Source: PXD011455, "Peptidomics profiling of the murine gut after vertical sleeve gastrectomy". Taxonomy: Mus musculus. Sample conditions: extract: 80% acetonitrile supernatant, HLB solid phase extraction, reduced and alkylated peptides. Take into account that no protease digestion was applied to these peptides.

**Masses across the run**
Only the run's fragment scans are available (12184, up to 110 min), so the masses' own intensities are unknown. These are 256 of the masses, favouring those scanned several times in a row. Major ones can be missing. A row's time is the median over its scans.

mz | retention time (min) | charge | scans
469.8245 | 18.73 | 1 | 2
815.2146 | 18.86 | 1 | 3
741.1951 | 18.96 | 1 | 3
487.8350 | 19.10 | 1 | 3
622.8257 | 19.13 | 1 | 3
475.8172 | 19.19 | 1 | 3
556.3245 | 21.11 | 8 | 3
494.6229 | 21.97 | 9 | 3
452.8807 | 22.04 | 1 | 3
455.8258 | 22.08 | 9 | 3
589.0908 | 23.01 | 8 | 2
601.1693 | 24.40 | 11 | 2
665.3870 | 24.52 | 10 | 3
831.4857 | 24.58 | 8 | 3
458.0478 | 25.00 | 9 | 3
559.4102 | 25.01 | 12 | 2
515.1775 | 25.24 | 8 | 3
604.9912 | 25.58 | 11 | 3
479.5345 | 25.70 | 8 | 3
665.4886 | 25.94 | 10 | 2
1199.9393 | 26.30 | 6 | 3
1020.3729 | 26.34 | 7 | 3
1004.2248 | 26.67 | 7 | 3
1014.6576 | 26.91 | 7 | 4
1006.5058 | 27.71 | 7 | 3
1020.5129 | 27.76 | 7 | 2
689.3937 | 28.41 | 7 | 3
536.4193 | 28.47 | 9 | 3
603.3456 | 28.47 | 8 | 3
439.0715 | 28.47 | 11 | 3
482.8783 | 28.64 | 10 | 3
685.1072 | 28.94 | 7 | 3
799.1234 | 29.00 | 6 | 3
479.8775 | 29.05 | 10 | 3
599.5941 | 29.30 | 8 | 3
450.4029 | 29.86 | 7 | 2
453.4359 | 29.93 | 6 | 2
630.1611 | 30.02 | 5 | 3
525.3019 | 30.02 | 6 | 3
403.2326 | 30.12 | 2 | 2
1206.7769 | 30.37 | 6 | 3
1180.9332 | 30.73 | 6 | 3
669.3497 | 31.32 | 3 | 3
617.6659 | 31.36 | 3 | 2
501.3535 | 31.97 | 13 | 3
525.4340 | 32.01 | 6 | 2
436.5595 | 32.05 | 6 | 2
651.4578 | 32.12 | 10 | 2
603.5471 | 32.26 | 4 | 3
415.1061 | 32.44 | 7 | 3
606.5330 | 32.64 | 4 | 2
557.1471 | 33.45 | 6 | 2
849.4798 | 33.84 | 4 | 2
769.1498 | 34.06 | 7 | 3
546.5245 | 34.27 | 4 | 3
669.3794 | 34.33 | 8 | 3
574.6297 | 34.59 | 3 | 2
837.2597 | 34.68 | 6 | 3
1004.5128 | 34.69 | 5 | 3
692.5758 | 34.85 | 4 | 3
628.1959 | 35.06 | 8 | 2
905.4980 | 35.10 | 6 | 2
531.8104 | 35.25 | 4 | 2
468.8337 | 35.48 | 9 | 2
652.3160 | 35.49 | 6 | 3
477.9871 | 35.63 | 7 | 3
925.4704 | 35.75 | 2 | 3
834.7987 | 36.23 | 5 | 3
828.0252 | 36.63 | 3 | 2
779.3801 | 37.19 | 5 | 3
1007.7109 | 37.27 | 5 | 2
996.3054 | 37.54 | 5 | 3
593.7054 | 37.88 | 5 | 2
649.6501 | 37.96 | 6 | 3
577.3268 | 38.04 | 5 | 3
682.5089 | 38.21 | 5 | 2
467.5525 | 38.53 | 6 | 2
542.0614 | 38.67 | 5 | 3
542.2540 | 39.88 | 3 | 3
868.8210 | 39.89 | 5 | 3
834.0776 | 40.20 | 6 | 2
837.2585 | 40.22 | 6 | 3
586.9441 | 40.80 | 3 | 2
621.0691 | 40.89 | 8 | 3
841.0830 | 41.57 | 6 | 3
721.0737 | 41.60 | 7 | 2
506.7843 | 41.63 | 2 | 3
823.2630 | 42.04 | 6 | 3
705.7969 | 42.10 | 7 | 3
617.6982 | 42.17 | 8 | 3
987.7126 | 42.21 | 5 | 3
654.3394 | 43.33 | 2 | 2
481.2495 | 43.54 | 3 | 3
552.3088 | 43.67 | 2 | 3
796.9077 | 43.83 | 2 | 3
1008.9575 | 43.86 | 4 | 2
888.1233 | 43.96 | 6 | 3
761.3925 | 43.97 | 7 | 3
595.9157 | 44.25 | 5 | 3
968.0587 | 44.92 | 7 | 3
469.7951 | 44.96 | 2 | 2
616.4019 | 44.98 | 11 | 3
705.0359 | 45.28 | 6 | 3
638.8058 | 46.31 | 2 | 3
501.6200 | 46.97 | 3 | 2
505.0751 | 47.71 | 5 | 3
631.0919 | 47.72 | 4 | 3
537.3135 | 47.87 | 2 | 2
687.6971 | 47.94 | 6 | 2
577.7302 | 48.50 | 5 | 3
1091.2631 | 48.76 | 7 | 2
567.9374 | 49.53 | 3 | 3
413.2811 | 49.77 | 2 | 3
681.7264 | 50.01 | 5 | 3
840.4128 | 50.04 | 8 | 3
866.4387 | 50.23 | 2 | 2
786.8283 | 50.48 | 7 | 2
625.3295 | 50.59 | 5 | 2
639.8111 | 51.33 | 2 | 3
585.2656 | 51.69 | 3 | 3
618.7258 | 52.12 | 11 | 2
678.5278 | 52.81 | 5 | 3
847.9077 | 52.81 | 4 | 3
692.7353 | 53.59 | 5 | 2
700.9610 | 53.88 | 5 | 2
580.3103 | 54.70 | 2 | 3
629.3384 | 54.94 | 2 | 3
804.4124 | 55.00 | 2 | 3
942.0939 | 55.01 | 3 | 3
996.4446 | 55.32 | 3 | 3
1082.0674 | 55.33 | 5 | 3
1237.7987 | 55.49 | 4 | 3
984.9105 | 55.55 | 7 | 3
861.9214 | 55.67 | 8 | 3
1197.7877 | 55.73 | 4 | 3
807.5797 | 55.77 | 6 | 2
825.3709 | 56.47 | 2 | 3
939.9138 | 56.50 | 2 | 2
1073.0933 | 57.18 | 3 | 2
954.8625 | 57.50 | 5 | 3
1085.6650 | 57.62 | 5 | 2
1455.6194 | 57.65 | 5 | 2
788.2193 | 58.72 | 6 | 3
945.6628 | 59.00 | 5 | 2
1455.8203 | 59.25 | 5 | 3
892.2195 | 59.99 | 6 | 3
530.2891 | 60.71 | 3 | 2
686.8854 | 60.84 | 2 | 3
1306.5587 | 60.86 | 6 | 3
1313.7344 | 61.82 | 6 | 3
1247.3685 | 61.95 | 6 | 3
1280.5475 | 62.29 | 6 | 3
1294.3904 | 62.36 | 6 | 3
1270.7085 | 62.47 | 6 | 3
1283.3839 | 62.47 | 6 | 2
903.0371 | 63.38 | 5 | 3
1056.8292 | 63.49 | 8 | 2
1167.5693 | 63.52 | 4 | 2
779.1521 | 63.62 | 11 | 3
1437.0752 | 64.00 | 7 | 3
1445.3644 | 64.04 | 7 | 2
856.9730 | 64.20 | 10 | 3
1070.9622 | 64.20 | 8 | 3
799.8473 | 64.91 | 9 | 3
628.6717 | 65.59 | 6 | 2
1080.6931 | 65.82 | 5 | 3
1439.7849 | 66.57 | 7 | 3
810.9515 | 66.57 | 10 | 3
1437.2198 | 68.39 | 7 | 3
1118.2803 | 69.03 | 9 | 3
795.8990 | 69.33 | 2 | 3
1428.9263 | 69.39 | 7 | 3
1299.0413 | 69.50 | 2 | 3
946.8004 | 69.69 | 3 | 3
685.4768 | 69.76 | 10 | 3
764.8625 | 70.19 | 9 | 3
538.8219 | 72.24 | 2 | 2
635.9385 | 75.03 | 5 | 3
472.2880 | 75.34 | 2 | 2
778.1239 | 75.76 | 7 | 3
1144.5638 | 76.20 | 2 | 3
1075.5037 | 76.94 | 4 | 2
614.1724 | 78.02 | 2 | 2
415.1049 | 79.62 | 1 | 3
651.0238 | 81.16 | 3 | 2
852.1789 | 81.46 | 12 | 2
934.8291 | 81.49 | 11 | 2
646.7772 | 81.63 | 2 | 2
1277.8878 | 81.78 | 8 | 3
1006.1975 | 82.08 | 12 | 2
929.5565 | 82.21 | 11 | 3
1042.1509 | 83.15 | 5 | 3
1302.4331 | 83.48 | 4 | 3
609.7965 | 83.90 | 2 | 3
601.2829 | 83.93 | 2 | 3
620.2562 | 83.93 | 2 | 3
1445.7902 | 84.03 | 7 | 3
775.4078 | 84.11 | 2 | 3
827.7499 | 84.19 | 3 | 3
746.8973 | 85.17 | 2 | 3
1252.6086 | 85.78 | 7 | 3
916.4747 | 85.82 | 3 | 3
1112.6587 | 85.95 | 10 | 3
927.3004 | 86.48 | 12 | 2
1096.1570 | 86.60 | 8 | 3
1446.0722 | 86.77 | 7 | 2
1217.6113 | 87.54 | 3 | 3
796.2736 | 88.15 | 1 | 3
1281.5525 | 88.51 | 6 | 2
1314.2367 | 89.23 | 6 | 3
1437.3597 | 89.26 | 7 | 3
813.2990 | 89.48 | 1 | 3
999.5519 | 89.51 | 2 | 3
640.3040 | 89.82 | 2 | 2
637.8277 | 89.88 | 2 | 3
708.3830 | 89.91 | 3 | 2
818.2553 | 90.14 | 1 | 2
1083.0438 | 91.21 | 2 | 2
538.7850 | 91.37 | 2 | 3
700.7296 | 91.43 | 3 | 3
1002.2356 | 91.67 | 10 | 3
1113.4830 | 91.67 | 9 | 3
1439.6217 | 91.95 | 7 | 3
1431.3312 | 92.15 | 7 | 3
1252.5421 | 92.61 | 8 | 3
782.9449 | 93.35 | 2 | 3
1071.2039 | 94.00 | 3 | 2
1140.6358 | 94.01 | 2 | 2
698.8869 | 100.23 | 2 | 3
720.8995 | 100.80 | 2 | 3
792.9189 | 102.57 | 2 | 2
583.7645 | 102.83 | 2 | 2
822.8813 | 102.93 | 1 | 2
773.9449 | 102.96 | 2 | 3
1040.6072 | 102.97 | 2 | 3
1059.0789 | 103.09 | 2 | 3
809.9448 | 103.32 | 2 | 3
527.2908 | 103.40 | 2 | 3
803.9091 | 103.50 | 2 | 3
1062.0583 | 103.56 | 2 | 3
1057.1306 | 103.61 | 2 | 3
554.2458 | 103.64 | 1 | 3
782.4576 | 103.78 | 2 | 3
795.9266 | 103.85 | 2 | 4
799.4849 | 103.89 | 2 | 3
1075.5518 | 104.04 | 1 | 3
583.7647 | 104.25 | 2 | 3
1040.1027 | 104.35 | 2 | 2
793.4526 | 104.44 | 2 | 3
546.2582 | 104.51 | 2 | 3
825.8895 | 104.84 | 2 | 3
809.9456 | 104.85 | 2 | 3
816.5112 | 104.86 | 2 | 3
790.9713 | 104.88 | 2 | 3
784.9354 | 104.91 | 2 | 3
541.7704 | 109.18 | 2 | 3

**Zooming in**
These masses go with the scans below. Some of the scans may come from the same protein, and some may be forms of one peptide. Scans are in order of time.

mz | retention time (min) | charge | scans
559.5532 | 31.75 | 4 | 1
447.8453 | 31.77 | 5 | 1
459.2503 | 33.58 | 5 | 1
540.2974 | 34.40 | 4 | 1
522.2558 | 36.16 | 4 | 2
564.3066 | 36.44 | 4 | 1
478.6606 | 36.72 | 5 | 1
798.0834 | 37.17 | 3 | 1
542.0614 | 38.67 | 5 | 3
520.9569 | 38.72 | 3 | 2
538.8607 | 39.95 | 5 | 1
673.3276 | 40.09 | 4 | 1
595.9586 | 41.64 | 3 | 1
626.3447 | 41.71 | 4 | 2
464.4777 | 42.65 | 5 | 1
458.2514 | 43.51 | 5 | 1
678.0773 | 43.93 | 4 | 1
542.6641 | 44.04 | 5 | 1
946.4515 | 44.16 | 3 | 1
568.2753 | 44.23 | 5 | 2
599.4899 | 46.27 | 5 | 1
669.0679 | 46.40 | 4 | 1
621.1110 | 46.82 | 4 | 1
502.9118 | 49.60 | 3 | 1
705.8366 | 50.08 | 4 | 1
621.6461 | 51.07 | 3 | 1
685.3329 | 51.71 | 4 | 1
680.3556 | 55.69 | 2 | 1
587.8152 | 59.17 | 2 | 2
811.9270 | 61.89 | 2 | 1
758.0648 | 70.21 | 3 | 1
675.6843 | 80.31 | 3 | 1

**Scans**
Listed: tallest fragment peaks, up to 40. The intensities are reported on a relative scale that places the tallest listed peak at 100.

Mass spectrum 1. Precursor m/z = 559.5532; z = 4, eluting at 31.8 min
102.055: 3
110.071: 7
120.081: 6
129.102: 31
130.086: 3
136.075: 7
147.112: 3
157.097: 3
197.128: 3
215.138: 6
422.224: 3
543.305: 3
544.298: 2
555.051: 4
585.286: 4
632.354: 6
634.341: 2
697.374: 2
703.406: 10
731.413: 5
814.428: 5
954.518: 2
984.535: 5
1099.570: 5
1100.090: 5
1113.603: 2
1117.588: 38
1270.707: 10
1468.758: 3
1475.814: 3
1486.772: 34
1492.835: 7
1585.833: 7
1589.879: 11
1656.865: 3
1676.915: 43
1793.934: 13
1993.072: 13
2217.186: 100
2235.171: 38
Best candidate: ELAKHAVSEGTKAVTKYTSSK
Conf.: near certain, 99%
Peak identities: a1 = 102.055 | Imm-H = 110.071 | y1-H2O = 129.102 | y1-NH3 = 130.086 | Imm-Y = 136.075 | y1 = 147.112 | a2 = 215.138 | y4 = 422.224 | precursor-H2O⁴⁺ = 555.051 | y5 = 585.286 | b6-H2O = 632.354 | b7-H2O = 731.413 | y7 = 814.428 | y9 = 984.535 | y12 = 1270.707 | y14-H2O = 1468.758 | y14 = 1486.772 | y15 = 1585.833 | y16 = 1656.865 | y17 = 1793.934 | y19 = 1993.072

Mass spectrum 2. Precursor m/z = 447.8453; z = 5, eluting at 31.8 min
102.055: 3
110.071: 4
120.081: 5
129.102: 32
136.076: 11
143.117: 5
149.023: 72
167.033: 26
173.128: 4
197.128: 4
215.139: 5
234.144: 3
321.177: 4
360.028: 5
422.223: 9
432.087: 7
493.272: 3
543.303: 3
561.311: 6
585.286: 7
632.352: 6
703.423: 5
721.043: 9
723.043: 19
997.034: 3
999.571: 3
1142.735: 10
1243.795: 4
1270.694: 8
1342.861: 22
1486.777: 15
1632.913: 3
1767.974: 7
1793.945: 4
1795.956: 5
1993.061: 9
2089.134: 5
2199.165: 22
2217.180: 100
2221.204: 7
The same neutral mass as scan 1, at another charge and at about the same time. Recurring here: that scan's y4, y5, y12, y14, y17 and y19.
Best candidate: ELAKHAVSEGTKAVTKYTSSK
Conf.: very likely, 90%
Peak identities: a1 = 102.055 | Imm-H = 110.071 | y1-H2O = 129.102 | Imm-Y = 136.076 | a2 = 215.139 | y2 = 234.144 | y3 = 321.177 | y4 = 422.223 | b5-H2O = 561.311 | y5 = 585.286 | b6-H2O = 632.352 | y19²⁺ = 997.034 | y12 = 1270.694 | y14 = 1486.777 | b16-H2O = 1632.913 | y17 = 1793.945 | b17-H2O = 1795.956 | y19 = 1993.061

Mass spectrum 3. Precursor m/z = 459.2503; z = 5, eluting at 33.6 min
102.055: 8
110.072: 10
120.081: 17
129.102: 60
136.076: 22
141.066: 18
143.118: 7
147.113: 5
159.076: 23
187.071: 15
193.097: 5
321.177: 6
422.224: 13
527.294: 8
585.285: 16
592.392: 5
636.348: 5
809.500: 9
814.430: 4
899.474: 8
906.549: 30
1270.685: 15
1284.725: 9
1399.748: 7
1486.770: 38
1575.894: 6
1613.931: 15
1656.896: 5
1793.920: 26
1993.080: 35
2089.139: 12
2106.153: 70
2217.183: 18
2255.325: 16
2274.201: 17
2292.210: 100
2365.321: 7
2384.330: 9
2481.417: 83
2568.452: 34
Compared with scan 2, this peptide measures about 57.03 Da heavier. The peaks in common include scan 2's y3, y4, y5, y12, y14, y17 and y19.
Best candidate: GELAKHAVSEGTKAVTKYTSSK
Conf.: near certain, 99%
Peak identities: Imm-E = 102.055 | Imm-H = 110.072 | y1-H2O = 129.102 | Imm-Y = 136.076 | y1 = 147.113 | a2 = 159.076 | b2 = 187.071 | y3 = 321.177 | y4 = 422.224 | b16³⁺ = 527.294 | y5 = 585.285 | b6 = 636.348 | y7 = 814.430 | y12 = 1270.685 | y13 = 1399.748 | y14 = 1486.770 | y16 = 1656.896 | y17 = 1793.920 | y19 = 1993.080 | y20-NH3 = 2089.139 | y20 = 2106.153 | y21-H2O = 2217.183 | precursor = 2292.210

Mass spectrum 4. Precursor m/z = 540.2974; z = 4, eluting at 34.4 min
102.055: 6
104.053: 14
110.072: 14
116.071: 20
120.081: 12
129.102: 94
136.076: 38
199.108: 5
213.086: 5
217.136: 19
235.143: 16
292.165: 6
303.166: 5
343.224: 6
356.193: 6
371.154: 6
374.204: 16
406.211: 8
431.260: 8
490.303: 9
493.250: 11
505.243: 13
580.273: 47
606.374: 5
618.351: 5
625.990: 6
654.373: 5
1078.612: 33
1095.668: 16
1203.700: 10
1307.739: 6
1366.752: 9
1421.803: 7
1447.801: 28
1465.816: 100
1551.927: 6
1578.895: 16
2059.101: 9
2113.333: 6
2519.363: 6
Best candidate: VYKVLKQVHPDTGISSKAMG
Conf.: very likely, 90%
Peak identities: Imm-M = 104.053 | Imm-H = 110.072 | Imm-Y = 136.076 | internal PD = 213.086 | a2 = 235.143 | internal YK = 292.165 | internal SSK = 303.166 | internal PDTG = 371.154 | b3-NH3 = 374.204 | y4 = 406.211 | b4 = 490.303 | y5 = 493.250 | y6 = 580.273 | b11²⁺ = 654.373 | b9 = 1095.668 | b11 = 1307.739 | b13-H2O = 1447.801 | b13 = 1465.816 | b14 = 1578.895 | y19 = 2059.101

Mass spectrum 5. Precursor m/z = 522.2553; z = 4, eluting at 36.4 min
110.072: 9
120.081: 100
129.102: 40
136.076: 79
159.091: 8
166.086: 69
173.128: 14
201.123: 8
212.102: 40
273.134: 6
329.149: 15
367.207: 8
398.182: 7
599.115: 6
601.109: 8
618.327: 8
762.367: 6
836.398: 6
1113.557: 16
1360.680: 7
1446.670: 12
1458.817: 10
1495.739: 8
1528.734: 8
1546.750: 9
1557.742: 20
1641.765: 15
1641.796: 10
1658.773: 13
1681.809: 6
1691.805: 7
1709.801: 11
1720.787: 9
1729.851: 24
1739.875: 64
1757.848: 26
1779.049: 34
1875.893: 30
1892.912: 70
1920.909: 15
Best candidate: PNWGGGKKC(+57.02)GVC(+57.02)QKTVYF
Conf.: very likely, 90%
Peak identities: Imm-F = 120.081 | Imm-Y = 136.076 | Imm-W = 159.091 | y1 = 166.086 | internal TV-CO = 173.128 | internal TV = 201.123 | b2 = 212.102 | y2 = 329.149 | b3 = 398.182 | y15-NH3²⁺ = 836.398 | b14 = 1557.742 | b15-NH3 = 1641.765 | b15 = 1658.773 | a16 = 1729.851 | b16 = 1757.848 | a17 = 1892.912 | b17 = 1920.909

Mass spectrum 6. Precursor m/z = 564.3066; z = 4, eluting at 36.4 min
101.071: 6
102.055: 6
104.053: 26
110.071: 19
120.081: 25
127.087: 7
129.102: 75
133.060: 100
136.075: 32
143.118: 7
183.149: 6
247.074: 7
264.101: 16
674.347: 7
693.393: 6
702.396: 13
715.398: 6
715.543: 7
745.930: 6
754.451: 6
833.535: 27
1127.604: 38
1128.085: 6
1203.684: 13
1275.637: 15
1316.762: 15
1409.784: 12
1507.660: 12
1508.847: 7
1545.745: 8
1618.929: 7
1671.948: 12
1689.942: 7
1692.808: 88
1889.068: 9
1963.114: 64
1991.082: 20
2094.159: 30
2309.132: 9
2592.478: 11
Best candidate: KVLKQVHPDTGISSKAMGIMN
Conf.: very likely, 90%
Peak identities: Imm-Q = 101.071 | Imm-M = 104.053 | Imm-H = 110.071 | y1 = 133.060 | y2-NH3 = 247.074 | y2 = 264.101 | b13-H2O²⁺ = 693.393 | b13²⁺ = 702.396 | b14²⁺ = 745.930 | b7 = 833.535 | precursor²⁺ = 1127.604 | b11 = 1203.684 | b12 = 1316.762 | b15 = 1618.929 | b16-H2O = 1671.948 | b16 = 1689.942 | a19 = 1963.114 | b19 = 1991.082

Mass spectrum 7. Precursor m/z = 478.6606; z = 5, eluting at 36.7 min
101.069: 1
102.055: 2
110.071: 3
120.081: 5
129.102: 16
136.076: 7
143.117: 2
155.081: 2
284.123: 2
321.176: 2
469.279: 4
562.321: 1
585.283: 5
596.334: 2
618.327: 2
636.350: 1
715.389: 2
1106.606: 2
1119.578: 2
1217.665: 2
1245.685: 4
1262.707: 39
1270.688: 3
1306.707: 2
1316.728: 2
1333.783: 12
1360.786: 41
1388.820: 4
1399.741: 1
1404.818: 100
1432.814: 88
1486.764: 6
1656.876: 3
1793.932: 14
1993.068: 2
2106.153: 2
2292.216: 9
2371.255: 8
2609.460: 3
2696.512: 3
Compared with scan 3, the neutral mass is about 97.05 Da heavier. Shared peaks include that scan's y5, y12, y13, y14, y16, y17, y19 and y20. Moved by the same mass: scan 3's b2 to 284.123 (b3 here).
Best candidate: PGELAKHAVSEGTKAVTKYTSSK
Conf.: near certain, 99%
Peak identities: Imm-E = 102.055 | Imm-H = 110.071 | y1-H2O = 129.102 | Imm-Y = 136.076 | b2 = 155.081 | b3 = 284.123 | y3 = 321.176 | y5 = 585.283 | b6 = 596.334 | b7-H2O = 715.389 | b11 = 1119.578 | y12 = 1270.688 | y13 = 1399.741 | y14 = 1486.764 | y16 = 1656.876 | y17 = 1793.932 | y19 = 1993.068 | y20 = 2106.153 | y22 = 2292.216

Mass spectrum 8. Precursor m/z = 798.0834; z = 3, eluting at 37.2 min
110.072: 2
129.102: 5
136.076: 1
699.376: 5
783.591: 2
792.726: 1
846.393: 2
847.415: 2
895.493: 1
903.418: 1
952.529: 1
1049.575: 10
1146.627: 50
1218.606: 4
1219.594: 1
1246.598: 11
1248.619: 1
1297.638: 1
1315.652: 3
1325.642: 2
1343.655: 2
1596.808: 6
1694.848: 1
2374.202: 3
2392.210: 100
Best candidate: (+42.01)-SGESSRSLGKGSAPPGPVPEGQIR
Conf.: very likely, 90%
Peak identities: y6 = 699.376 | b8 = 846.393 | y8 = 895.493 | b9 = 903.418 | y9 = 952.529 | y10 = 1049.575 | y11 = 1146.627 | a13 = 1218.606 | b13 = 1246.598 | a14 = 1315.652 | b14-H2O = 1325.642 | b14 = 1343.655 | precursor = 2392.210

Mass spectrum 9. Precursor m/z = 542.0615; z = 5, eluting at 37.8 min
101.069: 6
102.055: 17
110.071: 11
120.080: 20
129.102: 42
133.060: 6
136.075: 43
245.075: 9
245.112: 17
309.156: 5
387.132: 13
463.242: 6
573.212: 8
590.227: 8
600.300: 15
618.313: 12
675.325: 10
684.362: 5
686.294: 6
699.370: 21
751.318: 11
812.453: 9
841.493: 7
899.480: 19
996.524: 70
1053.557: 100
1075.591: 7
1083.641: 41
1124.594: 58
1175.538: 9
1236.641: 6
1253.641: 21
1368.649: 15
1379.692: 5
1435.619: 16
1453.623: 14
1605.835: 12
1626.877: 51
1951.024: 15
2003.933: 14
Best candidate: QQM(+15.99)WISKQEYDEAGPSIVHRKC(+57.02)
Conf.: near certain, 99%
Peak identities: a1 = 101.069 | Imm-E = 102.055 | Imm-H = 110.071 | Imm-Y = 136.075 | internal DE = 245.075 | b3-NH3 = 387.132 | y3 = 463.242 | b4-NH3 = 573.212 | b4 = 590.227 | y4 = 600.300 | y11-H2O²⁺ = 618.313 | b5-NH3 = 686.294 | y5 = 699.370 | y6 = 812.453 | y7 = 899.480 | y8 = 996.524 | y9 = 1053.557 | y10 = 1124.594 | b9 = 1175.538 | y11 = 1253.641 | y12 = 1368.649 | b11-H2O = 1435.619 | b11 = 1453.623 | y17 = 2003.933

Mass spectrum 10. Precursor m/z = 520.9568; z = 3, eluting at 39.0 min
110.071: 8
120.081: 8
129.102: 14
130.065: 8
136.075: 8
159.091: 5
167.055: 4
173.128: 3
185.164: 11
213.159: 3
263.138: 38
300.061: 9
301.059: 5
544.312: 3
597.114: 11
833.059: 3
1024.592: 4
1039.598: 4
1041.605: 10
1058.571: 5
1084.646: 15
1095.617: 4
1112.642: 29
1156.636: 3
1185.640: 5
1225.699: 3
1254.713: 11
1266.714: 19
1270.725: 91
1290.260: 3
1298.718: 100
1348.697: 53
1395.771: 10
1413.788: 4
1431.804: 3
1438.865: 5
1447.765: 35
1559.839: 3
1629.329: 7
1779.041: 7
Best candidate: IVGGRPARPHAWPF
Conf.: very likely, 90%
Peak identities: Imm-H = 110.071 | Imm-F = 120.081 | Imm-W = 159.091 | a2 = 185.164 | b2 = 213.159 | y2 = 263.138 | b10 = 1041.605 | a11 = 1084.646 | b11-NH3 = 1095.617 | b11 = 1112.642 | a12 = 1270.725 | b12 = 1298.718 | y12 = 1348.697 | b13 = 1395.771 | y13 = 1447.765

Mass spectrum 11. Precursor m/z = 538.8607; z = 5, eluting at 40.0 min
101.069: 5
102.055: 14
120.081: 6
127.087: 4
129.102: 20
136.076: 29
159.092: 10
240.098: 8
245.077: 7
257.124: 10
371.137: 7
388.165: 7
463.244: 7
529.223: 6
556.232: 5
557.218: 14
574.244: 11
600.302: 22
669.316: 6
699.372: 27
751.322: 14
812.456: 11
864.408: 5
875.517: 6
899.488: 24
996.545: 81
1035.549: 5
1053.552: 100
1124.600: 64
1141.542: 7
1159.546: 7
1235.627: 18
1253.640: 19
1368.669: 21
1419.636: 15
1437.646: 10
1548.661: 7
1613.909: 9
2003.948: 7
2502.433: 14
Against scan 9, this peptide measures about 16.00 Da lighter. The peaks in common include that scan's y6, y7, y8, y9, y10, y11, y12 and y17. Moved by the same mass: that scan's b9 to 1159.546, b11 to 1437.646.
Best candidate: QQMWISKQEYDEAGPSIVHRKC(+57.02)
Conf.: near certain, 99%
Peak identities: a1 = 101.069 | Imm-E = 102.055 | Imm-Y = 136.076 | Imm-W = 159.092 | b2-NH3 = 240.098 | internal DE = 245.077 | b2 = 257.124 | b3-NH3 = 371.137 | b3 = 388.165 | y3 = 463.244 | b4-H2O = 556.232 | b4-NH3 = 557.218 | b4 = 574.244 | y4 = 600.302 | b5-H2O = 669.316 | y5 = 699.372 | y6 = 812.456 | y7 = 899.488 | y8 = 996.545 | y9-H2O = 1035.549 | y9 = 1053.552 | y10 = 1124.600 | b9-H2O = 1141.542 | b9 = 1159.546 | y11-H2O = 1235.627 | y11 = 1253.640 | y12 = 1368.669 | b11-H2O = 1419.636 | b11 = 1437.646 | y17 = 2003.948

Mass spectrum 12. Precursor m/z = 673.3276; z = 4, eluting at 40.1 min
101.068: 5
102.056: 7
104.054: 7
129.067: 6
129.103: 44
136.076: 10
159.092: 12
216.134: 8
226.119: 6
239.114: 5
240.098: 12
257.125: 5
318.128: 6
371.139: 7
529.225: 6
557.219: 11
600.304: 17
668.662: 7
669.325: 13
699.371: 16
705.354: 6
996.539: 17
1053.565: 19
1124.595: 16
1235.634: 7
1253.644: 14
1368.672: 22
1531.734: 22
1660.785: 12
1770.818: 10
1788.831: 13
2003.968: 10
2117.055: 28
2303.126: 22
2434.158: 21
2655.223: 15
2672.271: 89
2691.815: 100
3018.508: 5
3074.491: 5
The same neutral mass as scan 11, in a different charge state and at about the same time. The peaks in common include that scan's y4, y5, y8, y9, y10, y11, y12 and y17.
Best candidate: QQMWISKQEYDEAGPSIVHRKC(+57.02)
Conf.: near certain, 99%
Peak identities: Imm-E = 102.056 | Imm-M = 104.054 | internal AG = 129.067 | Imm-Y = 136.076 | Imm-W = 159.092 | internal SK = 216.134 | internal AGP = 226.119 | b2-H2O = 239.114 | b2-NH3 = 240.098 | b2 = 257.125 | internal MW = 318.128 | b3-NH3 = 371.139 | b4-NH3 = 557.219 | y4 = 600.304 | y17³⁺ = 668.662 | b5-H2O = 669.325 | y5 = 699.371 | y8 = 996.539 | y9 = 1053.565 | y10 = 1124.595 | y11-H2O = 1235.634 | y11 = 1253.644 | y12 = 1368.672 | y13 = 1531.734 | y14 = 1660.785 | y15-H2O = 1770.818 | y15 = 1788.831 | y17 = 2003.968 | y18 = 2117.055 | y19 = 2303.126 | y20 = 2434.158

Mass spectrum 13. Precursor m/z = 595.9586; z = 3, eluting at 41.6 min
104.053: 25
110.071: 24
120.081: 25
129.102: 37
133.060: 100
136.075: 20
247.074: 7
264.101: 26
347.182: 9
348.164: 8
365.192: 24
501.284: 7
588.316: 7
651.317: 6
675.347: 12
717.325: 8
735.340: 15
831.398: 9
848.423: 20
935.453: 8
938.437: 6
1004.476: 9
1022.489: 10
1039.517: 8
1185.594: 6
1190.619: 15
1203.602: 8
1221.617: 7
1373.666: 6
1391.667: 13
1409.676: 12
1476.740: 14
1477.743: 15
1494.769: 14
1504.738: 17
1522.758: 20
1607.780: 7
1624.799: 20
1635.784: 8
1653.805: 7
Relative to scan 6, this peptide measures about 468.34 Da lighter. The peaks in common include that scan's y1 and y2. Moved by the same mass: that scan's b7 to 365.192 (b3 here), b11 to 735.340 (b7 here), b12 to 848.423 (b8 here), b16 to 1221.617 (b12 here), b19 to 1522.758 (b15 here).
Best candidate: QVHPDTGISSKAMGIMN
Conf.: near certain, 99%
Peak identities: Imm-M = 104.053 | Imm-H = 110.071 | y1 = 133.060 | y2-NH3 = 247.074 | y2 = 264.101 | b3-H2O = 347.182 | b3-NH3 = 348.164 | b3 = 365.192 | b7-H2O = 717.325 | b7 = 735.340 | b8-NH3 = 831.398 | b8 = 848.423 | b9 = 935.453 | y9 = 938.437 | b10-H2O = 1004.476 | b10 = 1022.489 | b12-H2O = 1203.602 | b12 = 1221.617 | b14-H2O = 1391.667 | b14 = 1409.676 | a15 = 1494.769 | b15-H2O = 1504.738 | b15 = 1522.758 | b16-H2O = 1635.784 | b16 = 1653.805

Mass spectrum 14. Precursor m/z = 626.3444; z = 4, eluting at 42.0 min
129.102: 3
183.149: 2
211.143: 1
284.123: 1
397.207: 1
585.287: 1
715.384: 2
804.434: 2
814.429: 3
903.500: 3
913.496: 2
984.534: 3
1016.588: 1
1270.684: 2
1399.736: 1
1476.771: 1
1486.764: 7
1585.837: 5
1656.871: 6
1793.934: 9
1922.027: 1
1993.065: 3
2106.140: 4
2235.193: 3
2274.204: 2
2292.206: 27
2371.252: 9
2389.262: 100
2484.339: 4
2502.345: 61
Against scan 7, the neutral mass is about 113.08 Da heavier. Recurring here: that scan's y12, y13, y14, y16, y17, y19, y20 and y22. Shifted by that mass: that scan's b3 to 397.207 (b4 here).
Best candidate: LPGELAKHAVSEGTKAVTKYTSSK
Conf.: near certain, 99%
Peak identities: y1-H2O = 129.102 | a2 = 183.149 | b2 = 211.143 | internal PGE = 284.123 | b4 = 397.207 | y5 = 585.287 | y7 = 814.429 | y8 = 913.496 | y9 = 984.534 | b10 = 1016.588 | y12 = 1270.684 | y13 = 1399.736 | y14 = 1486.764 | y15 = 1585.837 | y16 = 1656.871 | y17 = 1793.934 | y18 = 1922.027 | y19 = 1993.065 | y20 = 2106.140 | y21 = 2235.193 | y22-H2O = 2274.204 | y22 = 2292.206 | y23-H2O = 2371.252 | y23 = 2389.262 | precursor = 2502.345

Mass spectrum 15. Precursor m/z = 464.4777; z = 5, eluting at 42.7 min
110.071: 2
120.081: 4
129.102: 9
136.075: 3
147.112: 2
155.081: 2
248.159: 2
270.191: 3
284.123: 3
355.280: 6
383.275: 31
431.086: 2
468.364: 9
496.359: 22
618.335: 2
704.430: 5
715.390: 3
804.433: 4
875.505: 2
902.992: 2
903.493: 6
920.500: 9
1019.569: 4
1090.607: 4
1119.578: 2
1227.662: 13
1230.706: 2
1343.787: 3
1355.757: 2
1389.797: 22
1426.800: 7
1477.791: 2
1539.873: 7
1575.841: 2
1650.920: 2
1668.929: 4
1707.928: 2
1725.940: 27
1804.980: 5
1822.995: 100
Best candidate: RLLLPGELAKHAVSEGTKAVTK
Conf.: near certain, 99%
Peak identities: Imm-H = 110.071 | y1-H2O = 129.102 | y1 = 147.112 | internal PG = 155.081 | y2 = 248.159 | b2 = 270.191 | internal PGE = 284.123 | a3 = 355.280 | b3 = 383.275 | a4 = 468.364 | b4 = 496.359 | y7 = 704.430 | y18-H2O²⁺ = 902.992 | y9 = 920.500 | y10 = 1019.569 | y11 = 1090.607 | y12 = 1227.662 | y13 = 1355.757 | y14 = 1426.800 | y15 = 1539.873 | y16-H2O = 1650.920 | y16 = 1668.929 | y17-H2O = 1707.928 | y17 = 1725.940 | y18-H2O = 1804.980 | y18 = 1822.995

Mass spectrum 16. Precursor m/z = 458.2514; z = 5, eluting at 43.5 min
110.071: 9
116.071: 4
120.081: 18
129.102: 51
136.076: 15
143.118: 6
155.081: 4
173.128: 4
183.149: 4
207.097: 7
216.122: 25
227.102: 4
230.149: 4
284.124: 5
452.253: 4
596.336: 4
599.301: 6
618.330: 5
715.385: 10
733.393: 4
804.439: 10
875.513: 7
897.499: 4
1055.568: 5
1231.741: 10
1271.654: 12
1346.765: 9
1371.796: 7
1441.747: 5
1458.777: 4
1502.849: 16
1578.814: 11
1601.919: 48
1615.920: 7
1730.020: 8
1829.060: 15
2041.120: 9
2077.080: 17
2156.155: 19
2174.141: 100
Against scan 14, the neutral mass is about 215.13 Da lighter. Shifted by that mass: that scan's y7 to 599.301 (y5 here), y12 to 1055.568 (y10 here), y14 to 1271.654 (y12 here), y16 to 1441.747 (y14 here), y17 to 1578.814 (y15 here).
Best candidate: LPGELAKHAVSEGTKAVTKYTS
Conf.: very likely, 90%
Peak identities: Imm-H = 110.071 | Imm-Y = 136.076 | internal PG = 155.081 | a2 = 183.149 | y2 = 207.097 | internal TK = 230.149 | internal PGE = 284.124 | internal PGELAK = 596.336 | y5 = 599.301 | y8 = 897.499 | y10 = 1055.568 | y12 = 1271.654 | y14 = 1441.747 | y15 = 1578.814 | y20 = 2077.080 | y21 = 2174.141

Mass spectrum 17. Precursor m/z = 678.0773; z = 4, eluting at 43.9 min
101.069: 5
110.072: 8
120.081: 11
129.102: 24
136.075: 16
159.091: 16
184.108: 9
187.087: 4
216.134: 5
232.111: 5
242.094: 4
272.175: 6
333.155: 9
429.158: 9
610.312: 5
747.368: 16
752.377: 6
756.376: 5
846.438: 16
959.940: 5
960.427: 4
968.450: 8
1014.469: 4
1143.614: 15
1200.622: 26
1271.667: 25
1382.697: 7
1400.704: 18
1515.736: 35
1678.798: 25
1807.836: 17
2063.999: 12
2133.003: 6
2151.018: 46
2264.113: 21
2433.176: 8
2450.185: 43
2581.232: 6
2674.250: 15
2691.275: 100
Best candidate: QMWISKQEYDEAGPSIVHRKC(+57.02)F
Conf.: near certain, 99%
Peak identities: a1 = 101.069 | Imm-H = 110.072 | Imm-F = 120.081 | Imm-Y = 136.075 | Imm-W = 159.091 | internal SK = 216.134 | a2 = 232.111 | b2-H2O = 242.094 | b3-NH3 = 429.158 | y4 = 610.312 | y5 = 747.368 | b6-H2O = 756.376 | y6 = 846.438 | y16-NH3²⁺ = 959.940 | y16²⁺ = 968.450 | b8-NH3 = 1014.469 | y9 = 1143.614 | y10 = 1200.622 | y11 = 1271.667 | y12-H2O = 1382.697 | y12 = 1400.704 | y13 = 1515.736 | y14 = 1678.798 | y15 = 1807.836 | y17 = 2063.999 | y18-H2O = 2133.003 | y18 = 2151.018 | y19 = 2264.113 | y20-NH3 = 2433.176 | y20 = 2450.185 | y21 = 2581.232

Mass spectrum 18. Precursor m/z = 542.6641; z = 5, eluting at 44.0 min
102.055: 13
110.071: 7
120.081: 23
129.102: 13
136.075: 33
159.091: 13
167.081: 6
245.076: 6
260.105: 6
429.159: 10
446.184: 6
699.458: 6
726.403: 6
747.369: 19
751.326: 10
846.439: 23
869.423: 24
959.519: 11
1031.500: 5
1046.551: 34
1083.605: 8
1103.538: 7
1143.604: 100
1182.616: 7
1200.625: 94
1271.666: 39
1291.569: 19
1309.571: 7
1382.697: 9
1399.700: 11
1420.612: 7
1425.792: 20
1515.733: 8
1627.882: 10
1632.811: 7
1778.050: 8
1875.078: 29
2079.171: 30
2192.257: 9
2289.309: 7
Same neutral mass as scan 17, at another charge and at about the same time. Recurring here: scan 17's y5, y6, y9, y10, y11 and y13.
Best candidate: QMWISKQEYDEAGPSIVHRKC(+57.02)F
Conf.: near certain, 99%
Peak identities: Imm-E = 102.055 | Imm-H = 110.071 | Imm-F = 120.081 | Imm-Y = 136.075 | Imm-W = 159.091 | internal DE = 245.076 | b2 = 260.105 | b3-NH3 = 429.159 | b3 = 446.184 | y5 = 747.369 | y6 = 846.439 | y7 = 959.519 | b8 = 1031.500 | y8 = 1046.551 | y9 = 1143.604 | y10-H2O = 1182.616 | y10 = 1200.625 | y11 = 1271.666 | b10-H2O = 1291.569 | y12-H2O = 1382.697 | b11-H2O = 1420.612 | y13 = 1515.733

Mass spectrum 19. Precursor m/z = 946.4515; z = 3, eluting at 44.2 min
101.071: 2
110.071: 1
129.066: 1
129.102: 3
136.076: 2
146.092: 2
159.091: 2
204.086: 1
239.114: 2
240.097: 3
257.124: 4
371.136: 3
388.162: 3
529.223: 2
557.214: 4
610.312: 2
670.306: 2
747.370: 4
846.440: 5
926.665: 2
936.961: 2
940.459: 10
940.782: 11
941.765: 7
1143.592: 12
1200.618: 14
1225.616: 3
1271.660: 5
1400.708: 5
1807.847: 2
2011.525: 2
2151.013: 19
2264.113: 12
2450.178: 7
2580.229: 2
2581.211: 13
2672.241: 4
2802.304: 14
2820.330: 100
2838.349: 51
Relative to scan 18, the neutral mass is about 128.05 Da heavier. The peaks in common include that scan's y5, y6, y9, y10 and y11. Shifted by that mass: scan 18's b2 to 388.162 (b3 here).
Best candidate: QQMWISKQEYDEAGPSIVHRKC(+57.02)F
Conf.: near certain, 99%
Peak identities: a1 = 101.071 | Imm-H = 110.071 | internal AG = 129.066 | Imm-Y = 136.076 | Imm-W = 159.091 | b2-H2O = 239.114 | b2-NH3 = 240.097 | b2 = 257.124 | b3-NH3 = 371.136 | b3 = 388.162 | b4-NH3 = 557.214 | y4 = 610.312 | b5-NH3 = 670.306 | y5 = 747.370 | y6 = 846.440 | precursor-H2O³⁺ = 940.459 | precursor-NH3³⁺ = 940.782 | y9 = 1143.592 | y10 = 1200.618 | y20²⁺ = 1225.616 | y11 = 1271.660 | y12 = 1400.708 | y15 = 1807.847 | y18 = 2151.013 | y19 = 2264.113 | y20 = 2450.178 | y21 = 2581.211 | b22 = 2672.241

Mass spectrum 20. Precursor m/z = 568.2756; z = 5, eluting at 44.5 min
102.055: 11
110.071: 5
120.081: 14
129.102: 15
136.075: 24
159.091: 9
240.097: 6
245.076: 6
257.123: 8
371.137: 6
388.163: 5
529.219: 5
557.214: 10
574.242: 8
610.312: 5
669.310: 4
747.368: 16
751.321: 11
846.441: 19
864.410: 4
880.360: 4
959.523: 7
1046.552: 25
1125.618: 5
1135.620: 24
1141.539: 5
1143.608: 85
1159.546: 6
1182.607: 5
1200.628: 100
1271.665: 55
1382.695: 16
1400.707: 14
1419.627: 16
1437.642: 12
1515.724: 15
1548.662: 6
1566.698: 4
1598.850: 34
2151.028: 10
Same neutral mass as scan 19, in a different charge state and at about the same time. Shared peaks include scan 19's y4, y5, y6, y9, y10, y11, y12 and y18.
Best candidate: QQMWISKQEYDEAGPSIVHRKC(+57.02)F
Conf.: near certain, 99%
Peak identities: Imm-E = 102.055 | Imm-H = 110.071 | Imm-F = 120.081 | Imm-Y = 136.075 | Imm-W = 159.091 | b2-NH3 = 240.097 | internal DE = 245.076 | b2 = 257.123 | b3-NH3 = 371.137 | b3 = 388.163 | b4-NH3 = 557.214 | b4 = 574.242 | y4 = 610.312 | b5-H2O = 669.310 | y5 = 747.368 | y6 = 846.441 | y7 = 959.523 | y8 = 1046.552 | b9-H2O = 1141.539 | y9 = 1143.608 | b9 = 1159.546 | y10-H2O = 1182.607 | y10 = 1200.628 | y11 = 1271.665 | y12-H2O = 1382.695 | y12 = 1400.707 | b11-H2O = 1419.627 | b11 = 1437.642 | y13 = 1515.724 | b12-H2O = 1548.662 | b12 = 1566.698 | y18 = 2151.028

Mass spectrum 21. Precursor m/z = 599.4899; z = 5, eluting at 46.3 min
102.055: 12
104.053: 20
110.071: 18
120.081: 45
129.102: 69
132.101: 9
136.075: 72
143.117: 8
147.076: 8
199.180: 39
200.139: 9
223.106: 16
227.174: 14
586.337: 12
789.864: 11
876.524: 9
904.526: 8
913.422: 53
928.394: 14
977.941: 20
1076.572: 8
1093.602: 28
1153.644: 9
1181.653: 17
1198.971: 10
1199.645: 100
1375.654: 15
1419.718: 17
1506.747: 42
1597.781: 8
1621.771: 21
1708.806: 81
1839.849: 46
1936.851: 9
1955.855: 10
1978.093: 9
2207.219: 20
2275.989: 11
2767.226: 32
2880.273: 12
Best candidate: no peptide assigned

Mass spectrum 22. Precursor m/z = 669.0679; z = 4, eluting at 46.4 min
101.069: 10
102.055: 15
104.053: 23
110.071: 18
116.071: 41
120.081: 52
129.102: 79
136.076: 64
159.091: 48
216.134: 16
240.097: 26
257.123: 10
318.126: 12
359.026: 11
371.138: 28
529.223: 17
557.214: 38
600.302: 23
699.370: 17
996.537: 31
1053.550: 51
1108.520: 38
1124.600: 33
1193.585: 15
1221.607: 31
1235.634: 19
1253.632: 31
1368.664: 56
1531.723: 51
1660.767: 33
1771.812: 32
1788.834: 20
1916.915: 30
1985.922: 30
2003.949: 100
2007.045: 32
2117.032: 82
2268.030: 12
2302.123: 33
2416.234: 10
Against scan 11, the neutral mass is about 17.02 Da lighter. The peaks in common include scan 11's y4, y5, y8, y9, y10, y11, y12 and y17. Shifted by that mass: scan 11's b2 to 240.097, b3 to 371.138, b4 to 557.214.
Best candidate: (-17.03)-QQMWISKQEYDEAGPSIVHRKC(+57.02)
Conf.: near certain, 99%
Peak identities: Imm-Q = 101.069 | Imm-E = 102.055 | Imm-M = 104.053 | Imm-H = 110.071 | Imm-Y = 136.076 | Imm-W = 159.091 | internal SK = 216.134 | b2 = 240.097 | internal MW = 318.126 | b3 = 371.138 | a4 = 529.223 | b4 = 557.214 | y4 = 600.302 | y5 = 699.370 | y8 = 996.537 | y9 = 1053.550 | y10 = 1124.600 | y11-H2O = 1235.634 | y11 = 1253.632 | y12 = 1368.664 | y13 = 1531.723 | y14 = 1660.767 | y15-NH3 = 1771.812 | y15 = 1788.834 | y16 = 1916.915 | y17-H2O = 1985.922 | y17 = 2003.949 | y18 = 2117.032

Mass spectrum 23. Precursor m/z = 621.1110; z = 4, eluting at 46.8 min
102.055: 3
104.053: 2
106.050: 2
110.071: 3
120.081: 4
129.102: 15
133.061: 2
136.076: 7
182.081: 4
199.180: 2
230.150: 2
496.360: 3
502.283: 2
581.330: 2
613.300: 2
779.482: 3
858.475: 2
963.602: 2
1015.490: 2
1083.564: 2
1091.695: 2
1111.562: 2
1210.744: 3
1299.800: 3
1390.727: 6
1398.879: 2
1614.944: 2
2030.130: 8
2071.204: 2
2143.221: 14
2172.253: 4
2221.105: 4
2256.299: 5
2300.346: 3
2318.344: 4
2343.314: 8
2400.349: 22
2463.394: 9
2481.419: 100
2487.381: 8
Compared with scan 15, the neutral mass is about 163.06 Da heavier. The peaks in common include scan 15's b4. Shifted by that mass: that scan's y9 to 1083.564 (y10 here), y12 to 1390.727 (y13 here).
Best candidate: RLLLPGELAKHAVSEGTKAVTKY
Conf.: near certain, 99%
Peak identities: Imm-E = 102.055 | Imm-H = 110.071 | Imm-Y = 136.076 | y1 = 182.081 | b4 = 496.360 | y5 = 581.330 | b7 = 779.482 | b9 = 963.602 | y10 = 1083.564 | b10 = 1091.695 | b11-H2O = 1210.744 | b12 = 1299.800 | y13 = 1390.727 | b13 = 1398.879 | b15 = 1614.944 | b20 = 2071.204 | b21 = 2172.253 | b22 = 2300.346 | precursor = 2481.419

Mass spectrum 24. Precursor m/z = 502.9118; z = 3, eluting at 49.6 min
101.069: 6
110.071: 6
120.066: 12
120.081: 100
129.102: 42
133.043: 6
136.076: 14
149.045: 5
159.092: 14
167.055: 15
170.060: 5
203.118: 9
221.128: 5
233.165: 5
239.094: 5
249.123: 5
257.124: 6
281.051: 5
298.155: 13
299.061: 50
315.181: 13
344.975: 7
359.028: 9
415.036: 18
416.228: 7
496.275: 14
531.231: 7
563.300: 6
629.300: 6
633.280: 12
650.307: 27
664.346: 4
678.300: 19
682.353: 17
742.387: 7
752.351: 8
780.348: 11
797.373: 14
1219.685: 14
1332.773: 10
Best candidate: AGC(+57.02)KNFFWKTFT
Conf.: very likely, 90%
Peak identities: a2 = 101.069 | y1 = 120.066 | Imm-F = 120.081 | Imm-C(cam) = 133.043 | Imm-W = 159.092 | y2-H2O = 249.123 | internal WKT = 416.228 | y4 = 496.275 | b5 = 531.231 | internal FWKT = 563.300 | a6 = 650.307 | y5-H2O = 664.346 | b6 = 678.300 | y5 = 682.353

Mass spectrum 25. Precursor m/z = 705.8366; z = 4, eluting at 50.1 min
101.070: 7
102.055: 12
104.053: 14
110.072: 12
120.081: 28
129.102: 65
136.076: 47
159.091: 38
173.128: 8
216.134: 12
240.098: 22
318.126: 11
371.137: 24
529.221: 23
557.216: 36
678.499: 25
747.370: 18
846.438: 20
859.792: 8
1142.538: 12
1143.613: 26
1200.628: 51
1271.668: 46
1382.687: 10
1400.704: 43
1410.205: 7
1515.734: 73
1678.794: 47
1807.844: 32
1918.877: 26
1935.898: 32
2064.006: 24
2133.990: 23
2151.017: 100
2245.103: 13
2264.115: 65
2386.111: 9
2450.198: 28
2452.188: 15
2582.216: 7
Against scan 19, the neutral mass is about 17.02 Da lighter. The peaks in common include that scan's y9, y10, y11, y12, y15, y18, y19 and y20. Shifted by that mass: scan 19's b3 to 371.137.
Best candidate: (-17.03)-QQMWISKQEYDEAGPSIVHRKC(+57.02)F
Conf.: near certain, 99%
Peak identities: Imm-Q = 101.070 | Imm-E = 102.055 | Imm-M = 104.053 | Imm-H = 110.072 | Imm-F = 120.081 | Imm-Y = 136.076 | Imm-W = 159.091 | internal SK = 216.134 | b2 = 240.098 | internal MW = 318.126 | b3 = 371.137 | a4 = 529.221 | b4 = 557.216 | y5 = 747.370 | y6 = 846.438 | b9 = 1142.538 | y9 = 1143.613 | y10 = 1200.628 | y11 = 1271.668 | y12-H2O = 1382.687 | y12 = 1400.704 | y13 = 1515.734 | y14 = 1678.794 | y15 = 1807.844 | y16-NH3 = 1918.877 | y16 = 1935.898 | y17 = 2064.006 | y18-NH3 = 2133.990 | y18 = 2151.017 | y19 = 2264.115 | y20 = 2450.198

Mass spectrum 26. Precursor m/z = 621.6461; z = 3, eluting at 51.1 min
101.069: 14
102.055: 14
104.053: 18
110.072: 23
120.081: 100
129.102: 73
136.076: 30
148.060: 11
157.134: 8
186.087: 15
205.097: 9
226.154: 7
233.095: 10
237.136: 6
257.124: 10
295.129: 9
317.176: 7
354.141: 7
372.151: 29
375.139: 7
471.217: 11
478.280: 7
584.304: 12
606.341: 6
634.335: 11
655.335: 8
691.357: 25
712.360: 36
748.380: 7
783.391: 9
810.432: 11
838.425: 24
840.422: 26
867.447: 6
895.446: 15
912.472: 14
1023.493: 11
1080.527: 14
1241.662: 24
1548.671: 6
Best candidate: FGPKGFGFGQGAGALVHSE
Conf.: near certain, 99%
Peak identities: Imm-Q = 101.069 | Imm-E = 102.055 | Imm-H = 110.072 | Imm-F = 120.081 | y1 = 148.060 | internal GQ = 186.087 | b2 = 205.097 | internal PK = 226.154 | internal VH = 237.136 | internal QGA = 257.124 | y3-H2O = 354.141 | y3 = 372.151 | y4 = 471.217 | y5 = 584.304 | a6 = 606.341 | b6 = 634.335 | y6 = 655.335 | b7 = 691.357 | y7 = 712.360 | y8 = 783.391 | a8 = 810.432 | b8 = 838.425 | y9 = 840.422 | a9 = 867.447 | b9 = 895.446 | b10 = 1023.493 | b11 = 1080.527

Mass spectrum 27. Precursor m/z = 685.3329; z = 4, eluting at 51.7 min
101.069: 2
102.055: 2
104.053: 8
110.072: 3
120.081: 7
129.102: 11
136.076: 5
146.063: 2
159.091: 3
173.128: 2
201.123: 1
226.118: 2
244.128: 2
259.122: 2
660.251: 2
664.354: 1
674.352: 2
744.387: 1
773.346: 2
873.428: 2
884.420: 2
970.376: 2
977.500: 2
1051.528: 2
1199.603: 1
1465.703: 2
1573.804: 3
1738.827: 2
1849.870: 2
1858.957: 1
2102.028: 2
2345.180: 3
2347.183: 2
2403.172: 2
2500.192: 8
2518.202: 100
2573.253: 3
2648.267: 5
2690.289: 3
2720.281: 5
Best candidate: (+42.01)-MDKNELVQKAKLAEQAERYDDMA
Conf.: very likely, 90%
Peak identities: Imm-Q = 101.069 | Imm-E = 102.055 | Imm-M = 104.053 | Imm-Y = 136.076 | a1 = 146.063 | internal DK = 244.128 | b5 = 660.251 | b11²⁺ = 664.354 | b6 = 773.346 | y8 = 970.376 | b10 = 1199.603 | y15 = 1738.827 | y16-NH3 = 1849.870 | b20 = 2403.172 | b21-H2O = 2500.192 | b21 = 2518.202

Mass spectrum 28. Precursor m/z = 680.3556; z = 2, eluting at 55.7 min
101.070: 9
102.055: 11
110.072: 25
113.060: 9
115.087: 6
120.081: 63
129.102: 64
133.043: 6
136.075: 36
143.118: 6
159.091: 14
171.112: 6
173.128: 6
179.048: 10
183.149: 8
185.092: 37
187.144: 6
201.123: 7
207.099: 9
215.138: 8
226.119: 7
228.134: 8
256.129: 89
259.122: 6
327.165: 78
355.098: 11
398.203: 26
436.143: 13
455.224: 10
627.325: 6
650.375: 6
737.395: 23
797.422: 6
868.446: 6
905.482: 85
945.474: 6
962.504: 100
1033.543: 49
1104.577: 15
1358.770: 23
Best candidate: (+42.01)-AAAAAGPASSQRLF
Conf.: near certain, 99%
Peak identities: Imm-Q = 101.070 | Imm-F = 120.081 | b2 = 185.092 | internal AGP = 226.119 | a3 = 228.134 | b3 = 256.129 | b4 = 327.165 | b5 = 398.203 | b6 = 455.224 | y6 = 737.395 | y8 = 905.482 | y9-NH3 = 945.474 | y9 = 962.504 | y10 = 1033.543 | y11 = 1104.577

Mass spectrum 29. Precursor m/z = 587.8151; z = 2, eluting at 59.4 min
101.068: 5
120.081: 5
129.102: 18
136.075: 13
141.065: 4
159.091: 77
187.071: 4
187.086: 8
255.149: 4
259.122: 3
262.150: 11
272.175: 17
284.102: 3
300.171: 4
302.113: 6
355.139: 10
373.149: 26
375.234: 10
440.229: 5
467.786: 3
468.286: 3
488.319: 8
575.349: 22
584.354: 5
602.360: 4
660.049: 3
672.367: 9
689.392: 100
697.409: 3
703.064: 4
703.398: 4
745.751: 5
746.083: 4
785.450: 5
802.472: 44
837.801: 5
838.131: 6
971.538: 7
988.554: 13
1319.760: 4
Best candidate: ADWINSIIRS
Conf.: near certain, 99%
Peak identities: Imm-W = 159.091 | b2 = 187.071 | y2 = 262.150 | internal WI-CO = 272.175 | internal WI = 300.171 | internal DW = 302.113 | b3-H2O = 355.139 | b3 = 373.149 | y3 = 375.234 | y4 = 488.319 | y5 = 575.349 | y6-NH3 = 672.367 | y6 = 689.392 | y7-NH3 = 785.450 | y7 = 802.472 | y8 = 988.554

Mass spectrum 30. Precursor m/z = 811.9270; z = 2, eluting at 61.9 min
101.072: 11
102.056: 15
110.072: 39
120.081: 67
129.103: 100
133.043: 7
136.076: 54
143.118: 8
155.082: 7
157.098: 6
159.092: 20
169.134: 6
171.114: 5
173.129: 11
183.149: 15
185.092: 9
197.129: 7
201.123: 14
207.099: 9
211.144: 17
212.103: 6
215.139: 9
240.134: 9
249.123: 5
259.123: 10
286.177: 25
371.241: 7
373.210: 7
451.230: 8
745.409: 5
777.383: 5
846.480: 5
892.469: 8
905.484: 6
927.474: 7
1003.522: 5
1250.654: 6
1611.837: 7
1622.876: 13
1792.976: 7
Best candidate: ISGEYNLKTLMSPLG
Conf.: very likely, 90%
Peak identities: Imm-E = 102.056 | Imm-Y = 136.076 | y2-H2O = 171.114 | a2 = 173.129 | b2 = 201.123 | b3-H2O = 240.134 | y3 = 286.177 | y4 = 373.210 | b7 = 777.383 | y8 = 846.480 | b8 = 905.484 | b11 = 1250.654

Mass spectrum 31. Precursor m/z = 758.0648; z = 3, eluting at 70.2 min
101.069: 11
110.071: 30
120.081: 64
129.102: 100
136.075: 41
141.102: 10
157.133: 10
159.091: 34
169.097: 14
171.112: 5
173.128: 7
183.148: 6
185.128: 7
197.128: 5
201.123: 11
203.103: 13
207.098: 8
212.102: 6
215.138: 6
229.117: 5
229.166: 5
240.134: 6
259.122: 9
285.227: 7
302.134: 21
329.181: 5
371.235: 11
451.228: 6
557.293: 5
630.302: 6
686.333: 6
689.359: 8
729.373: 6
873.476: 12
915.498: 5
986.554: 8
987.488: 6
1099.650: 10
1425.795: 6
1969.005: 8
Best candidate: ALGKFLQDILWEEVKEAPAD
Conf.: very likely, 90%
Peak identities: Imm-Q = 101.069 | Imm-F = 120.081 | a2 = 157.133 | Imm-W = 159.091 | b2 = 185.128 | internal APA = 240.134 | y3 = 302.134 | internal KEA = 329.181 | y6 = 630.302 | y7 = 729.373 | b8 = 873.476 | b9 = 986.554 | b10 = 1099.650

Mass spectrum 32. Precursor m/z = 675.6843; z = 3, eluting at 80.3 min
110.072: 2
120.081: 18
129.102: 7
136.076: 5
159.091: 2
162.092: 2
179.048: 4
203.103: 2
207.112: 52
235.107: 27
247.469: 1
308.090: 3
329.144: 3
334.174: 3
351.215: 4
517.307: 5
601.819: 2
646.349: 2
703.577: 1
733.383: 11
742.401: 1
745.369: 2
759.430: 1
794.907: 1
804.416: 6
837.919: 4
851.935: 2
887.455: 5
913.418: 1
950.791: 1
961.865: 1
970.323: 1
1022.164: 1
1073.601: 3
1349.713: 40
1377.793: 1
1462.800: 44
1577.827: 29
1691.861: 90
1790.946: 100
Best candidate: SFVNDIFERIASEASRLA
Conf.: near certain, 99%
Peak identities: Imm-F = 120.081 | a2 = 207.112 | b2 = 235.107 | internal VND = 329.144 | b3 = 334.174 | y5 = 517.307 | y11²⁺ = 601.819 | y6 = 646.349 | y7 = 733.383 | y8 = 804.416 | y15-NH3²⁺ = 837.919 | y16-NH3²⁺ = 887.455 | y10 = 1073.601 | y12 = 1349.713 | y13 = 1462.800 | y14 = 1577.827 | y15 = 1691.861 | y16 = 1790.946

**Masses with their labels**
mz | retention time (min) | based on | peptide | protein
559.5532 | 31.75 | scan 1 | ELAKHAVSEGTKAVTKYTSSK | H2bc7 (or a close relative)
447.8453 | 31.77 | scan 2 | ELAKHAVSEGTKAVTKYTSSK | H2bc7 (or a close relative)
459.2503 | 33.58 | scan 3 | GELAKHAVSEGTKAVTKYTSSK | H2bc7 (or a close relative)
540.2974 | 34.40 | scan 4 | VYKVLKQVHPDTGISSKAMG | H2bc7 (or a close relative)
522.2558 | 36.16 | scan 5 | PNWGGGKKC(+57.02)GVC(+57.02)QKTVYF | Csrp1
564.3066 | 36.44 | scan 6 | KVLKQVHPDTGISSKAMGIMN | H2bc7 (or a close relative)
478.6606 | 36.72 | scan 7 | PGELAKHAVSEGTKAVTKYTSSK | H2bc7 (or a close relative)
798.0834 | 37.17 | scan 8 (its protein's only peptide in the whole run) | (+42.01)-SGESSRSLGKGSAPPGPVPEGQIR | Gsto1 (rests on one peptide)
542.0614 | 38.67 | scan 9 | QQM(+15.99)WISKQEYDEAGPSIVHRKC(+57.02) | Acta2 (or a close relative)
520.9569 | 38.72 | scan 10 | IVGGRPARPHAWPF | Elane
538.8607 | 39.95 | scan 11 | QQMWISKQEYDEAGPSIVHRKC(+57.02) | Acta2 (or a close relative)
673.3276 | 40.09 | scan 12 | QQMWISKQEYDEAGPSIVHRKC(+57.02) | Acta2 (or a close relative)
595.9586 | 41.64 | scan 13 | QVHPDTGISSKAMGIMN | H2bc7 (or a close relative)
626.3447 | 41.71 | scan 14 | LPGELAKHAVSEGTKAVTKYTSSK | H2bc7 (or a close relative)
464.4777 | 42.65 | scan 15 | RLLLPGELAKHAVSEGTKAVTK | H2bc7 (or a close relative)
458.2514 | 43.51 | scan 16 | LPGELAKHAVSEGTKAVTKYTS | H2bc7 (or a close relative)
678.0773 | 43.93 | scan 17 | QMWISKQEYDEAGPSIVHRKC(+57.02)F | Acta2 (or a close relative)
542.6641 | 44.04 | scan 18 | QMWISKQEYDEAGPSIVHRKC(+57.02)F | Acta2 (or a close relative)
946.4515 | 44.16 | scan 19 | QQMWISKQEYDEAGPSIVHRKC(+57.02)F | Acta2 (or a close relative)
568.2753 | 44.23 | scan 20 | QQMWISKQEYDEAGPSIVHRKC(+57.02)F | Acta2 (or a close relative)
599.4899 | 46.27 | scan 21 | unassigned | -
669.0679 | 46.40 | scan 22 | (-17.03)-QQMWISKQEYDEAGPSIVHRKC(+57.02) | Acta2 (or a close relative)
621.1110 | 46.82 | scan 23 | RLLLPGELAKHAVSEGTKAVTKY | H2bc7 (or a close relative)
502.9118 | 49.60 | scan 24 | AGC(+57.02)KNFFWKTFT | Sst
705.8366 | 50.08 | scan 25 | (-17.03)-QQMWISKQEYDEAGPSIVHRKC(+57.02)F | Acta2 (or a close relative)
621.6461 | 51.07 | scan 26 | FGPKGFGFGQGAGALVHSE | Csrp1
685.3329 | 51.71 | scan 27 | (+42.01)-MDKNELVQKAKLAEQAERYDDMA | Ywhaz
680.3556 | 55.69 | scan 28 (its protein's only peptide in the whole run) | (+42.01)-AAAAAGPASSQRLF | Sugt1 (rests on one peptide)
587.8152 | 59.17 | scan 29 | ADWINSIIRS | Elane
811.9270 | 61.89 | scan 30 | ISGEYNLKTLMSPLG | Serpina1a (or a close relative)
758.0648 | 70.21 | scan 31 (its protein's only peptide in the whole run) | ALGKFLQDILWEEVKEAPAD | Ghrl (rests on one peptide)
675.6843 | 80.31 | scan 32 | SFVNDIFERIASEASRLA | H2bc7 (or a close relative)

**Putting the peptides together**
- Scans 1, 2, 3, 4, 6, 7, 13, 14, 15, 16, 23 and 32: 11 peptides of Histone H2B type 1-F/J/L (H2bc7, P10853). These scans cover residues 42-82 and 100-126 of its 126 residues. Each could also come from a close relative.
- Scans 5 and 26: 2 peptides of Cysteine and glycine-rich protein 1 (Csrp1, P97315). These scans cover residues 2-19 and 175-193 of its 193 residues.
- Scans 9, 11, 12, 17, 18, 19, 20, 22 and 25: 3 peptides of Actin, aortic smooth muscle (Acta2, P62737). These scans cover residues 355-377 of its 377 residues. Each could also come from a close relative.
- Scans 10 and 29: 2 peptides of Neutrophil elastase (Elane, Q3UP87). These scans cover residues 29-42 and 239-248 of its 265 residues.